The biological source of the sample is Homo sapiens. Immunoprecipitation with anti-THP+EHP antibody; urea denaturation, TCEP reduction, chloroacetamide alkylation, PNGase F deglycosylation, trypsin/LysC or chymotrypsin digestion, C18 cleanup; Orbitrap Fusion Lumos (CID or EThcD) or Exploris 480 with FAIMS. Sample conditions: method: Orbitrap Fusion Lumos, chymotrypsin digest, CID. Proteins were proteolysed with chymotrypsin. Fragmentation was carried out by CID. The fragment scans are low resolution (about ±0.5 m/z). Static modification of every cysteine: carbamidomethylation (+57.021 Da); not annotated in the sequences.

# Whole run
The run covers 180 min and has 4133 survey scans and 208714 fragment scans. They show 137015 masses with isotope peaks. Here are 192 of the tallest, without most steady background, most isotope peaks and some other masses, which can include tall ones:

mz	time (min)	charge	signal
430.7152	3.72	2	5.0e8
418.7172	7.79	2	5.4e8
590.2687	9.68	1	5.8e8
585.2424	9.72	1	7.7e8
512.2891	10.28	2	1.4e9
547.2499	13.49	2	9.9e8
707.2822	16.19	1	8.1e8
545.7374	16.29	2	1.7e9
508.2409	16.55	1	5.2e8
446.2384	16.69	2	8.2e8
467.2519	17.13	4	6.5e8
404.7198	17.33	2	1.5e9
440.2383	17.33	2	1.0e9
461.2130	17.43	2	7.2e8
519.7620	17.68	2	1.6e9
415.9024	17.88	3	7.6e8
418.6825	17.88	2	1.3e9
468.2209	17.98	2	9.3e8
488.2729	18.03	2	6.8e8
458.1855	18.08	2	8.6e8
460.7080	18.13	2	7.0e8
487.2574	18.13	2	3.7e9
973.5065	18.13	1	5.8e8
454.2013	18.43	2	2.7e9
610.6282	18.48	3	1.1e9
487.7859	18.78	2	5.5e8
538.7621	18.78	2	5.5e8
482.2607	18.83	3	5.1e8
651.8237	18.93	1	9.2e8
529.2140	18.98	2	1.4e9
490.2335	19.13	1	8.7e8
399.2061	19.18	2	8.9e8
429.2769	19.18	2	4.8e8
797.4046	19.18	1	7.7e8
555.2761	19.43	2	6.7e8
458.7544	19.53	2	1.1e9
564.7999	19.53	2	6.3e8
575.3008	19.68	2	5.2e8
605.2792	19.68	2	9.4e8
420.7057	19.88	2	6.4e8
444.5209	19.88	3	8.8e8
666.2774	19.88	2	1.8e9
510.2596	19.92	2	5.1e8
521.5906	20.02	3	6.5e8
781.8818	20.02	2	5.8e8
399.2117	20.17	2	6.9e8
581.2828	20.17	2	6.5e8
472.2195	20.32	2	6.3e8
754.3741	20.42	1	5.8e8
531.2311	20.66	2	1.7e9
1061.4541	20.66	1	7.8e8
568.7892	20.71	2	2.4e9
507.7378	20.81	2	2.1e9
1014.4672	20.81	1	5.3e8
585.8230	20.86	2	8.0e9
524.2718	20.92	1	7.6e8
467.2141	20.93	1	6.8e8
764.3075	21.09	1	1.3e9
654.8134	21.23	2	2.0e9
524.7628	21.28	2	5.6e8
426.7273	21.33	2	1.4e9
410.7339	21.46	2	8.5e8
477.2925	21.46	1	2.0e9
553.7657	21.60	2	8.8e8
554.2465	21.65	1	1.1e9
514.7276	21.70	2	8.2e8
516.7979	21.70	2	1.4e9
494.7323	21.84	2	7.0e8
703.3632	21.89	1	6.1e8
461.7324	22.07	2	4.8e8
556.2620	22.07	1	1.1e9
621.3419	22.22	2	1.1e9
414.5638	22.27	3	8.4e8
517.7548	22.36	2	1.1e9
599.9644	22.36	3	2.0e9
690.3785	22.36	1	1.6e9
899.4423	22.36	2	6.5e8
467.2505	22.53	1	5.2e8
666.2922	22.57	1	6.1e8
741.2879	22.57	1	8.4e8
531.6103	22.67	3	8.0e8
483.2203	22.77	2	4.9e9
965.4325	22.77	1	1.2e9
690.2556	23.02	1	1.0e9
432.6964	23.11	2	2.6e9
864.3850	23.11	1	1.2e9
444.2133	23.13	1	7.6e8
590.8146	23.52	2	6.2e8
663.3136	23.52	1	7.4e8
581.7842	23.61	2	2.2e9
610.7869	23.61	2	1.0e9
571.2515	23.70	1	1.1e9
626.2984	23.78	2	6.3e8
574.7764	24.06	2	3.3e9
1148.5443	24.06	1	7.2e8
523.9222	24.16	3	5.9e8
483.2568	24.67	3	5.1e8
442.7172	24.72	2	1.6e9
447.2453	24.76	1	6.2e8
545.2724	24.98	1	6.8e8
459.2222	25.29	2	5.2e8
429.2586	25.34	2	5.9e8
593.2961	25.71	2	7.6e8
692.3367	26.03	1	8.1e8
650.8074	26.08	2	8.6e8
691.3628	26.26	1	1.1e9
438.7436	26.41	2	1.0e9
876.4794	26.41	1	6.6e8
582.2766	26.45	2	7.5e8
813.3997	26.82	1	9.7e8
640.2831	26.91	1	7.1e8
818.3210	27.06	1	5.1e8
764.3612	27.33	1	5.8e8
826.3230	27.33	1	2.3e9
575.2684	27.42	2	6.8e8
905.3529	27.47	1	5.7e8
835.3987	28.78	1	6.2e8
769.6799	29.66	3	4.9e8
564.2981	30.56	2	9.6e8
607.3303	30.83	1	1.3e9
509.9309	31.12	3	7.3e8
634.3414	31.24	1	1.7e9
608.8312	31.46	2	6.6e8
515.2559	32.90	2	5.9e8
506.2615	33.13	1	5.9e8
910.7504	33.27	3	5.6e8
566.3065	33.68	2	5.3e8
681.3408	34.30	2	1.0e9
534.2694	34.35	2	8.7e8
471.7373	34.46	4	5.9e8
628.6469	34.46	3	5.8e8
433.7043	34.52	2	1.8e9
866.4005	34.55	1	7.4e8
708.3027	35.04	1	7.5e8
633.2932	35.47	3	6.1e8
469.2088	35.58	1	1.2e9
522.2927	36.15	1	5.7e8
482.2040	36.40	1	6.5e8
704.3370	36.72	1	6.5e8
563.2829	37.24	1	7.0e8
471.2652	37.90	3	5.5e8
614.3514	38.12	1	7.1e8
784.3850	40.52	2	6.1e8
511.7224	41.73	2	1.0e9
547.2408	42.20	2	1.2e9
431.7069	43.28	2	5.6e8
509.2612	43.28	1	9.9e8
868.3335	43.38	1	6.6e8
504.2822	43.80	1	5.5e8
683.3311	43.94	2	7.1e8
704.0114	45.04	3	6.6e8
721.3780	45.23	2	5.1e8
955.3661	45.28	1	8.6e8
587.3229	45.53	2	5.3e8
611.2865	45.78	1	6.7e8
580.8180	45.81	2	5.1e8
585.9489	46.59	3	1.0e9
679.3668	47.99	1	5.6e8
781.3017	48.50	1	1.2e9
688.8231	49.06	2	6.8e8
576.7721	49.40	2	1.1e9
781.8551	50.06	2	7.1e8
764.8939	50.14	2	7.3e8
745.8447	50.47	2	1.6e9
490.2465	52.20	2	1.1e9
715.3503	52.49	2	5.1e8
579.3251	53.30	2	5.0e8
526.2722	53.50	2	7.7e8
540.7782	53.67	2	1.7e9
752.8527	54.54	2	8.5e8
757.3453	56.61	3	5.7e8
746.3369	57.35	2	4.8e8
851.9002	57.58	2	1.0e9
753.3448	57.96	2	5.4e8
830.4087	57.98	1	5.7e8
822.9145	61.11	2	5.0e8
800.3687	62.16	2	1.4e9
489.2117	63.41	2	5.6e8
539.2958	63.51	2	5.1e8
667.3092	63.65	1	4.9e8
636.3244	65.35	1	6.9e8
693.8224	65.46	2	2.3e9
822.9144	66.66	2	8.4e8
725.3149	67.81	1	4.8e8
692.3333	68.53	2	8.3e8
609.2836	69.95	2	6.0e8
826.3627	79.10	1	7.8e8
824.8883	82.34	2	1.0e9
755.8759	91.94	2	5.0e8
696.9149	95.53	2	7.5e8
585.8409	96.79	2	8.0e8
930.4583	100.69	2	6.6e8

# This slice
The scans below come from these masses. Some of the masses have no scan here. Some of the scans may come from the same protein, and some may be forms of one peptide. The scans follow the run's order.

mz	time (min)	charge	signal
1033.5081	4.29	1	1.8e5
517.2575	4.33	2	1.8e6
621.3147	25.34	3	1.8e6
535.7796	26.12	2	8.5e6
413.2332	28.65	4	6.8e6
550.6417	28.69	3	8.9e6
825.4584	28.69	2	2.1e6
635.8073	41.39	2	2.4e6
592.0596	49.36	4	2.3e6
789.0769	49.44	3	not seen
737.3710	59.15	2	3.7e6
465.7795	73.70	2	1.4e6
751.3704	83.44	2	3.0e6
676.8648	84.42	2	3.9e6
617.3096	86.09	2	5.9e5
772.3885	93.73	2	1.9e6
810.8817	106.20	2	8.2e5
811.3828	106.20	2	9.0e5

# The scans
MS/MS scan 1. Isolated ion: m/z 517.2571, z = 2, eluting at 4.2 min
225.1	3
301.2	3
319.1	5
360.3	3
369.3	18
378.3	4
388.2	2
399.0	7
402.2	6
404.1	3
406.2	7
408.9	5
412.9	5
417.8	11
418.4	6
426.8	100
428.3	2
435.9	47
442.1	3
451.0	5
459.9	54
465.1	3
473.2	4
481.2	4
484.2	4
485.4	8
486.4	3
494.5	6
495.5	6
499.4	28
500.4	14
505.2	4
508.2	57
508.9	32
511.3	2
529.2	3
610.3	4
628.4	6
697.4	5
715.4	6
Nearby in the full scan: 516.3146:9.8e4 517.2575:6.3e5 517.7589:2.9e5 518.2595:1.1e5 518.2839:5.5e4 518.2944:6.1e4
Labelled peaks:
- 319.1: y2 +HY
- 406.2: y3 +S
- 505.2: y4 +V
- 459.9: y7^2+ +REK
- 529.2: b4
- 628.4: b5 +V
- 715.4: b6 +S
- 426.8: b7^2+ +H
- 301.2: y2-H2O
- 388.2: y3-H2O
- 511.3: b4-H2O
- 610.3: b5-H2O
- 697.4: b6-H2O
- 417.8: b7-H2O^2+
- 508.2: p-H2O^2+
ID: DREKVSHY (99%)
Source protein: Protocadherin Fat 4 (FAT4, Q6V0I7)

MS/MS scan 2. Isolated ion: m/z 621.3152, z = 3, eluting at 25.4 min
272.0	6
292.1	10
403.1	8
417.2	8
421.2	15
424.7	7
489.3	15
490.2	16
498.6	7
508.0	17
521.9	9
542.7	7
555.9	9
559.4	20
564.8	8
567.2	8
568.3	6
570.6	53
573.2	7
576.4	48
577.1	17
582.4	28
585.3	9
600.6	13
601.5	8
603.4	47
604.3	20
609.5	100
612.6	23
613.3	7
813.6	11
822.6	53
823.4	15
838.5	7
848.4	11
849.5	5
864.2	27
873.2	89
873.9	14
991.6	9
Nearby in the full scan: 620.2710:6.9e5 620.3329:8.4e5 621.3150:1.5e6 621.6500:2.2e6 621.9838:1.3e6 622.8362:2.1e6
Labelled peaks:
- 848.4: y8
- 424.7: y8^2+
- 570.6: y11^2+ +GSF
- 838.5: y16^2+
- 559.4: y16^3+
- 508.0: b10^2+
- 822.6: b16^2+
- 873.2: b17^2+ +T
- 582.4: b17^3+
- 489.3: y9-H2O^2+
- 813.6: b16-H2O^2+
- 864.2: b17-H2O^2+
- 849.5: y8 isotope
ID: SVHVKDGGSFPKTDSTTV (90%)
Source protein: Protocadherin Fat 4 (FAT4, Q6V0I7)

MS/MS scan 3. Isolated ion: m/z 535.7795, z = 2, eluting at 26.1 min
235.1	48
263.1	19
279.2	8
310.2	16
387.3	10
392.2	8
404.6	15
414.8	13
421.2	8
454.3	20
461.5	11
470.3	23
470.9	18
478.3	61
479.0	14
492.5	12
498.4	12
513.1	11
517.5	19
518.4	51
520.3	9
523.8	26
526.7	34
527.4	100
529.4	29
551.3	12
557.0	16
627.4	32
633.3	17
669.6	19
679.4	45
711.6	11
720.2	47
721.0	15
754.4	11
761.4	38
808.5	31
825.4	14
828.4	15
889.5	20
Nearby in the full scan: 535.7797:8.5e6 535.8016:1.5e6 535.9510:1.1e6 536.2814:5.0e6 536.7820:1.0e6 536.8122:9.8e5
Labelled peaks:
- 310.2: y2 +KY
- 551.3: y4 +IQ
- 679.4: y5 +K
- 808.5: y6 +E
- 478.3: y7^2+ +F
- 263.1: b2 +DF
- 392.2: b3 +E
- 520.3: b4 +K
- 633.3: b5 +I
- 761.4: b6 +Q
- 889.5: b7 +K
- 421.2: y3-NH3
- 235.1: a2
- 526.7: p-H2O^2+
ID: DFEKIQKY (99%)
Source protein: Protocadherin Fat 4 (FAT4, Q6V0I7)

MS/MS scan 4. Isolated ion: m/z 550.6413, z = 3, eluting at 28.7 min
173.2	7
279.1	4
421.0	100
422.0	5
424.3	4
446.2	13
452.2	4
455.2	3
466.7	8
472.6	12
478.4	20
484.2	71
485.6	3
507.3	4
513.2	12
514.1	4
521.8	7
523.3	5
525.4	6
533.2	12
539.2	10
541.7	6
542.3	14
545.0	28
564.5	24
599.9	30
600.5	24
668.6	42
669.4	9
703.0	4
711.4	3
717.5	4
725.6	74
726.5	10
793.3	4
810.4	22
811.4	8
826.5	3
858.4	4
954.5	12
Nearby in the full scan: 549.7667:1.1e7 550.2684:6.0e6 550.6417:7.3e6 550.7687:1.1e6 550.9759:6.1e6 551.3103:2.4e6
Labelled peaks:
- 421.0: y7^2+
- 485.6: y8^2+ +E
- 564.5: y10^2+ +TG
- 599.9: y11^2+ +A
- 668.6: y12^2+ +H
- 446.2: y12^3+
- 725.6: y13^2+ +N
- 521.8: y14^3+ +I
- 452.2: b4
- 523.3: b5 +A
- 810.4: b8 +TGE
- 711.4: b13^2+
- 793.3: b8-NH3
- 173.2: a2
- 424.3: a4
- 484.2: y4 or y13^3+
- 545.0: p-H2O^3+
- 811.4: b8 isotope
ID: SINHATGEIRSVRPL (99%)
Source protein: Protocadherin Fat 4 (FAT4, Q6V0I7)

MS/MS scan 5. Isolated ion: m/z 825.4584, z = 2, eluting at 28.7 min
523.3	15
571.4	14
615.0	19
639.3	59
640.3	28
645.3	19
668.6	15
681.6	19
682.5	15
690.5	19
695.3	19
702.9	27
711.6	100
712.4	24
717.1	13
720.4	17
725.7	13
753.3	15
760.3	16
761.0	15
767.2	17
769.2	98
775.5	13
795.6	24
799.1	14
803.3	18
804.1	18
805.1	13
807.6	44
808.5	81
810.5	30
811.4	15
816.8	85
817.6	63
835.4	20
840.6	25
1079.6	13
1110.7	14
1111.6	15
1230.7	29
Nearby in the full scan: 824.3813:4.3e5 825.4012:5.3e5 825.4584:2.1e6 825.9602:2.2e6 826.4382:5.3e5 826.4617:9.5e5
Same neutral mass as scan 4, at another charge and at about the same time. The peaks in common include that scan's b5, b8, b13^2+, y12^2+ and y13^2+.
Labelled peaks:
- 571.4: y5
- 840.6: y7 +IR
- 668.6: y12^2+
- 725.7: y13^2+ +N
- 523.3: b5
- 681.6: b7 +TG
- 810.5: b8 +E
- 1079.6: b10 +IR
- 711.6: b13^2+ +SVR
- 1110.7: y10-NH3
- 816.8: p-H2O^2+
- 811.4: b8 isotope
ID: SINHATGEIRSVRPL (99%)
Source protein: Protocadherin Fat 4 (FAT4, Q6V0I7)

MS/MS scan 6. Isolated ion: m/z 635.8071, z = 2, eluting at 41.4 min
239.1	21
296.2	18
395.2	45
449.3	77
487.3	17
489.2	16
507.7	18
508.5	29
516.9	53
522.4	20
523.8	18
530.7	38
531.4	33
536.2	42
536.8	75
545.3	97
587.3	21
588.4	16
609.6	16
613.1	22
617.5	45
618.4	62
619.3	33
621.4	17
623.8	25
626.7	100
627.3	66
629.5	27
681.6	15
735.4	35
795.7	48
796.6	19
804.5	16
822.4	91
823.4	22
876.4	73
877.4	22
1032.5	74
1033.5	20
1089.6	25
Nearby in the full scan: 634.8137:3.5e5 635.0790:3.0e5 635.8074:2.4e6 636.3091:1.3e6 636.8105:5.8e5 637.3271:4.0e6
Labelled peaks:
- 239.1: y2 +GY
- 449.3: y4 +PL
- 536.2: y5 +S
- 876.4: y8 +PEN
- 296.2: b3 +SAH
- 395.2: b4 +V
- 621.4: b6 +PE
- 735.4: b7 +N
- 822.4: b8 +S
- 1032.5: b10 +PL
- 516.9: b10^2+
- 1089.6: b11 +G
- 545.3: b11^2+
- 626.7: p-H2O^2+
- 823.4: b8 isotope
- 877.4: y8 isotope
- 1033.5: b10 isotope
ID: SAHVPENSPLGY (99%)
Source protein: Protocadherin Fat 4 (FAT4, Q6V0I7)

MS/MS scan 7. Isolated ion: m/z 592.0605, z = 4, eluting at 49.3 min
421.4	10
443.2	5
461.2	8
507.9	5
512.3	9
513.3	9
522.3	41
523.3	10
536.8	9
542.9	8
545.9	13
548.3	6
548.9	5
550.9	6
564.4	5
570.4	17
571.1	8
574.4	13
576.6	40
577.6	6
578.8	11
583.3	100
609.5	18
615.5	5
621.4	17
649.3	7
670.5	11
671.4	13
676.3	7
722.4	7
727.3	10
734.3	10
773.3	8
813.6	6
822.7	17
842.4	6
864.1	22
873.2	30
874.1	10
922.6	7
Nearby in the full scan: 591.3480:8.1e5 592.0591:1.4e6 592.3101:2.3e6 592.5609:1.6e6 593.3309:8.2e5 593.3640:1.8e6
Against scan 2, this peptide measures about 503.29 Da heavier. Recurring here: that scan's b10^2+, b16^2+ and b17^2+. Moved by the same mass, divided by the ion's charge: scan 2's y16^3+ to 727.3 (y20^3+ here).
Labelled peaks:
- 421.4: y3 +VRF
- 522.3: y4 +T
- 621.4: y5 +V
- 722.4: y6 +T
- 727.3: y20^3+
- 507.9: b10^2+
- 822.7: b16^2+
- 873.2: b17^2+ +T
- 922.6: b18^2+ +V
- 734.3: b21^3+ +TVR
- 864.1: b17-H2O^2+
- 523.3: y4 isotope
ID: SVHVKDGGSFPKTDSTTVTVRF (90%)
Source protein: Protocadherin Fat 4 (FAT4, Q6V0I7)

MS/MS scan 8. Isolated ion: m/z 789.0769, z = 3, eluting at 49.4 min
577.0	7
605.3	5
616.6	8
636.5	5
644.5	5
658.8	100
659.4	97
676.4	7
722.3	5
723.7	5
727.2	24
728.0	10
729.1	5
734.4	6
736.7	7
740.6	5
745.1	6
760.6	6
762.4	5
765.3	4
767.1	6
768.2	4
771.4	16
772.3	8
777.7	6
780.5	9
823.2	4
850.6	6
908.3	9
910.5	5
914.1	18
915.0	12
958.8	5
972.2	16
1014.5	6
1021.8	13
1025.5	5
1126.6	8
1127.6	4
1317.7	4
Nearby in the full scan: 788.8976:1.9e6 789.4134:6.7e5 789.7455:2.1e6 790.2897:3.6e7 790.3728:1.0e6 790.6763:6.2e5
Labelled peaks:
- 910.5: y8
- 1025.5: y9 +D
- 1126.6: y10 +T
- 908.3: y17^2+
- 972.2: y18^2+ +K
- 1021.8: y19^2+ +V
- 727.2: y20^3+ +H
- 780.5: b8
- 1014.5: b10 +SF
- 762.4: b8-H2O
- 1127.6: y10 isotope
ID: SVHVKDGGSFPKTDSTTVTVRF (99%)
Source protein: Protocadherin Fat 4 (FAT4, Q6V0I7)

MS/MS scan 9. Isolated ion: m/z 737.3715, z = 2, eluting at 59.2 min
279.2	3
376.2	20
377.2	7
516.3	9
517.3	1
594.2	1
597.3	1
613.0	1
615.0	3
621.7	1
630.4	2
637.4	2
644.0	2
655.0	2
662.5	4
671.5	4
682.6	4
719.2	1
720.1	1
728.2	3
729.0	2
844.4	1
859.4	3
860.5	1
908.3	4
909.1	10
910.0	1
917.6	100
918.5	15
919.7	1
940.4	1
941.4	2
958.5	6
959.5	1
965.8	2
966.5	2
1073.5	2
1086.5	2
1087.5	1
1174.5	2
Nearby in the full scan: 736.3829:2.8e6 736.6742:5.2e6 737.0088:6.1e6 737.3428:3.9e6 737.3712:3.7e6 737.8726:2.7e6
Labelled peaks:
- 630.4: y5
- 859.4: y7 +ND
- 844.4: b8
- 655.0: b12^2+
- 516.3: y4 or b5
- 860.5: y7 isotope
ID: VTVTDVNDNPPRF (90%)
Source protein: Protocadherin Fat 4 (FAT4, Q6V0I7)

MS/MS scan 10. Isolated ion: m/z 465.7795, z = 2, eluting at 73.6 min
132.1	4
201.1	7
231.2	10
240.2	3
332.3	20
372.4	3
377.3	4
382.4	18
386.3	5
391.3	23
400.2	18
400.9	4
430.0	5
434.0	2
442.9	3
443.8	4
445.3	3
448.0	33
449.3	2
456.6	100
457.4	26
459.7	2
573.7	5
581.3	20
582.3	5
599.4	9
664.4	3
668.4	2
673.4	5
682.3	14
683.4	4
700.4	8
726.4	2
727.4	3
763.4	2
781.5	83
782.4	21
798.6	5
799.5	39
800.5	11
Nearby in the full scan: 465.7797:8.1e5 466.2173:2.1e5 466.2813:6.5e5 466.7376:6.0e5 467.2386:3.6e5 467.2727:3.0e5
Labelled peaks:
- 132.1: y1 +L
- 231.2: y2 +V
- 332.3: y3 +T
- 445.3: y4 +I
- 673.4: y6 +LD
- 599.4: b5
- 700.4: b6 +T
- 799.5: b7 +V
- 400.2: b7^2+
- 240.2: b2-H2O
- 581.3: b5-H2O
- 682.3: b6-H2O
- 781.5: b7-H2O
- 391.3: b7-H2O^2+
- 456.6: p-H2O^2+
- 800.5: b7 isotope
ID: EKLDITVL (99%)
Source protein: Protocadherin Fat 4 (FAT4, Q6V0I7)

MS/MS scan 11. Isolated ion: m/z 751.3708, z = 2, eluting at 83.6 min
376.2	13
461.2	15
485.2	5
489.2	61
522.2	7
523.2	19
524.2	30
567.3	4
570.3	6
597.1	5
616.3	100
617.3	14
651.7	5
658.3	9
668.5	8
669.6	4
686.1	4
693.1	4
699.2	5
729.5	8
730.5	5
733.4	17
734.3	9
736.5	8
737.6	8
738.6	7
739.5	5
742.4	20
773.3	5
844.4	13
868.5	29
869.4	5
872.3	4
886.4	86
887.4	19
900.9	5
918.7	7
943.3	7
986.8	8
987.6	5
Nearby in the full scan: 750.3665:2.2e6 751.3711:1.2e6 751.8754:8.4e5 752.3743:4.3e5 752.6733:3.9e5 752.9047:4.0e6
Labelled peaks:
- 616.3: y6
- 729.5: y7 +I
- 844.4: y8 +D
- 658.3: b7
- 773.3: b8 +D
- 886.4: b9 +I
- 943.3: b10 +G
- 868.5: b9-H2O
- 742.4: p-H2O^2+
- 617.3: y6 isotope
- 730.5: y7 isotope
- 869.4: b9-H2O isotope
- 887.4: b9 isotope
ID: AVTVTDADIGPNSEL (90%)
Source protein: Protocadherin Fat 4 (FAT4, Q6V0I7)

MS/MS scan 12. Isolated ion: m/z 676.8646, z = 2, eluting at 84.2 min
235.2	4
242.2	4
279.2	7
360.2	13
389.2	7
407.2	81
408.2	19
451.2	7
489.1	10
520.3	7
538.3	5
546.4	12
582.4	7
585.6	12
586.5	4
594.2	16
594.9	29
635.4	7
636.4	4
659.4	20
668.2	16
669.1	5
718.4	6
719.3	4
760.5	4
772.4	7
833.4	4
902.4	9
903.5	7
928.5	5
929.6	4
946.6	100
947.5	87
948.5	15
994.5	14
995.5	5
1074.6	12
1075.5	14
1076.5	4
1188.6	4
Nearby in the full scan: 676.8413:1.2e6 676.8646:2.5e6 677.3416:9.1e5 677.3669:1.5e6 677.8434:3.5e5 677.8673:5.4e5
Labelled peaks:
- 407.2: y4
- 520.3: y5 +L
- 718.4: y7 +PT
- 902.4: y9 +PS
- 451.2: b4
- 635.4: b6 +PS
- 833.4: b8 +PT
- 946.6: b9 +L
- 594.2: b12^2+ +PGS
- 235.2: y2-H2O
- 389.2: y4-H2O
- 928.5: b9-H2O
- 668.2: p-H2O^2+
- 408.2: y4 isotope
- 719.3: y7 isotope
ID: VTHIPSPTLPGSF (90%)
Source protein: Protocadherin Fat 4 (FAT4, Q6V0I7)

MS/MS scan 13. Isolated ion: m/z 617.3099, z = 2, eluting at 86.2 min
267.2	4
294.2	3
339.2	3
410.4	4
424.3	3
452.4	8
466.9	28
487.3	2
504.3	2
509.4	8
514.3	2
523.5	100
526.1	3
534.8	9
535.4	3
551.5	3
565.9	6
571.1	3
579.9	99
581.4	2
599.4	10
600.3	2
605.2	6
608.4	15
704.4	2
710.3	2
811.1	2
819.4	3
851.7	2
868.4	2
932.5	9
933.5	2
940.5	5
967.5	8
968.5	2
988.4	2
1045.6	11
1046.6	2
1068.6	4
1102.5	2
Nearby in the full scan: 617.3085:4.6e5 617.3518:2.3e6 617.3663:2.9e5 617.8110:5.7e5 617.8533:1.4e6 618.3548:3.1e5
Labelled peaks:
- 267.2: y2 +TF
- 410.4: b5
- 581.4: b7 +NG
- 868.4: b10 +ASE
- 967.5: b11 +V
- 1068.6: b12 +T
- 608.4: p-H2O^2+
- 968.5: b11 isotope
ID: AAGPLNGASEVTF (90%)
Source protein: Protocadherin Fat 4 (FAT4, Q6V0I7)

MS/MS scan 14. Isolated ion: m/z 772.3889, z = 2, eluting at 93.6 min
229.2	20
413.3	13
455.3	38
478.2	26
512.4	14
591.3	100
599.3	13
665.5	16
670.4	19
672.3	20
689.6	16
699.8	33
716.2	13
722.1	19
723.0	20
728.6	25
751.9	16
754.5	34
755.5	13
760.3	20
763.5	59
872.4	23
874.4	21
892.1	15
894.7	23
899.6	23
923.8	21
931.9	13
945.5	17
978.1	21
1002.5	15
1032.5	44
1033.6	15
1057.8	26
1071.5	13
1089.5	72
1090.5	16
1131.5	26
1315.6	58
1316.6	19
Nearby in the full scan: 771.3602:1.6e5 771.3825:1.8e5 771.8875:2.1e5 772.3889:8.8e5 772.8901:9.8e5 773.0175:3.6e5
Labelled peaks:
- 229.2: y2 +PL
- 455.3: y4 +PE
- 599.3: y6 +GS
- 670.4: y7 +A
- 872.4: y9 +SD
- 1032.5: y10 +C
- 1131.5: y11 +V
- 413.3: b4
- 512.4: b5 +V
- 672.3: b6 +C
- 874.4: b8 +SD
- 945.5: b9 +A
- 1002.5: b10 +G
- 1089.5: b11 +S
- 1315.6: b13 +PE
- 1071.5: b11-H2O
- 763.5: p-H2O^2+
- 1033.6: y10 isotope
- 1090.5: b11 isotope
- 1316.6: b13 isotope
ID: TLVVVCSDAGSPEPL (99%)
Source protein: Protocadherin Fat 4 (FAT4, Q6V0I7)

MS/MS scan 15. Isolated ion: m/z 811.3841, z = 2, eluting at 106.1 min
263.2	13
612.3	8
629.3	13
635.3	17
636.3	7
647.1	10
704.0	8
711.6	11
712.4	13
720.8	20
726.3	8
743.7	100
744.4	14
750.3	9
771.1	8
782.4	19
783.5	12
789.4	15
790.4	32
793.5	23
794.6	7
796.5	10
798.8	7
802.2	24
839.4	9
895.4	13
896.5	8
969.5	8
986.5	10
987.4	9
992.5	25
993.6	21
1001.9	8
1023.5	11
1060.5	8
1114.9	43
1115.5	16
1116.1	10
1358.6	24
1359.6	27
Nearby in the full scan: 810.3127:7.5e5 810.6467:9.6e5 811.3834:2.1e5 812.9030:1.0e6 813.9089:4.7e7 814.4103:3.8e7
Labelled peaks:
- 263.2: y2 +PF
- 635.3: y5 +KED
- 782.4: y6 +F
- 895.4: y7 +I
- 992.5: y8 +P
- 647.1: y11^2+ +DNA
- 704.0: y12^2+ +N
- 629.3: b6
- 726.3: b7 +P
- 839.4: b8 +I
- 986.5: b9 +F
- 1358.6: b12 +KED
- 744.4: y13-H2O^2+
- 612.3: b6-NH3
- 969.5: b9-NH3
- 802.2: p-H2O^2+
- 636.3: y5 isotope
- 783.5: y6 isotope
- 896.5: y7 isotope
ID: DVNDNAPIFKEDPF picked at isotope +1 (99%)
Source protein: Protocadherin Fat 4 (FAT4, Q6V0I7)

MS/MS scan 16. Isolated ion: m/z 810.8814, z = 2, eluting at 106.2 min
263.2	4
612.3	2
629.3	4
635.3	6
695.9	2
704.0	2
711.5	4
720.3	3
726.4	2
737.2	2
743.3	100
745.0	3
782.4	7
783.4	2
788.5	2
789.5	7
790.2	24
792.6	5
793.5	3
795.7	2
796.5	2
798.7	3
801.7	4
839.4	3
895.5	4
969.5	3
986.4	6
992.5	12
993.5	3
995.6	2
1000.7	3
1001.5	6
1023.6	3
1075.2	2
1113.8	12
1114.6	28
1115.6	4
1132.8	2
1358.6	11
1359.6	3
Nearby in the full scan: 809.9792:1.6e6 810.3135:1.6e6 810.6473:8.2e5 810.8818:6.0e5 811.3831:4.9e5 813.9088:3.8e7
Labelled peaks:
- 263.2: y2 +PF
- 635.3: y5 +KED
- 782.4: y6 +F
- 895.5: y7 +I
- 992.5: y8 +P
- 704.0: y12^2+
- 629.3: b6
- 726.4: b7 +P
- 839.4: b8 +I
- 986.4: b9 +F
- 1114.6: b10 +K
- 1358.6: b12 +ED
- 612.3: b6-NH3
- 969.5: b9-NH3
- 783.4: y6 isotope
- 993.5: y8 isotope
- 1115.6: b10 isotope
- 1359.6: b12 isotope
ID: DVNDNAPIFKEDPF (99%)
Source protein: Protocadherin Fat 4 (FAT4, Q6V0I7)

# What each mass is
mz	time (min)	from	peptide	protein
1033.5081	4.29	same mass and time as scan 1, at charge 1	DREKVSHY	FAT4
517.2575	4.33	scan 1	DREKVSHY	FAT4
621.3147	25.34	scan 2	SVHVKDGGSFPKTDSTTV	FAT4
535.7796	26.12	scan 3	DFEKIQKY	FAT4
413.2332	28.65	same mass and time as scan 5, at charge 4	SINHATGEIRSVRPL	FAT4
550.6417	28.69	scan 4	SINHATGEIRSVRPL	FAT4
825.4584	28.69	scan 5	SINHATGEIRSVRPL	FAT4
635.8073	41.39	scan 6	SAHVPENSPLGY	FAT4
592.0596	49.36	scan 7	SVHVKDGGSFPKTDSTTVTVRF	FAT4
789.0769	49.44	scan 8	SVHVKDGGSFPKTDSTTVTVRF	FAT4
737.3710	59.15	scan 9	VTVTDVNDNPPRF	FAT4
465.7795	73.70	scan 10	EKLDITVL	FAT4
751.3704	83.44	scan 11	AVTVTDADIGPNSEL	FAT4
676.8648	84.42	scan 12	VTHIPSPTLPGSF	FAT4
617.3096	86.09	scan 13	AAGPLNGASEVTF	FAT4
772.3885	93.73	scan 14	TLVVVCSDAGSPEPL	FAT4
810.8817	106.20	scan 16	DVNDNAPIFKEDPF	FAT4
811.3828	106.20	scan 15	DVNDNAPIFKEDPF picked at isotope +1	FAT4

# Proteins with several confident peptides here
- Scans 1, 2, 3, 4, 5, 6, 7, 8, 9, 10, 11, 12, 13, 14, 15 and 16: 13 peptides of Protocadherin Fat 4 (FAT4, Q6V0I7). These scans cover residues 2432-2446, 2454-2466, 2472-2484, 2487-2501, 2524-2558, 2628-2635, 2653-2674, 2717-2739 and 2778-2789 of its 4981 residues.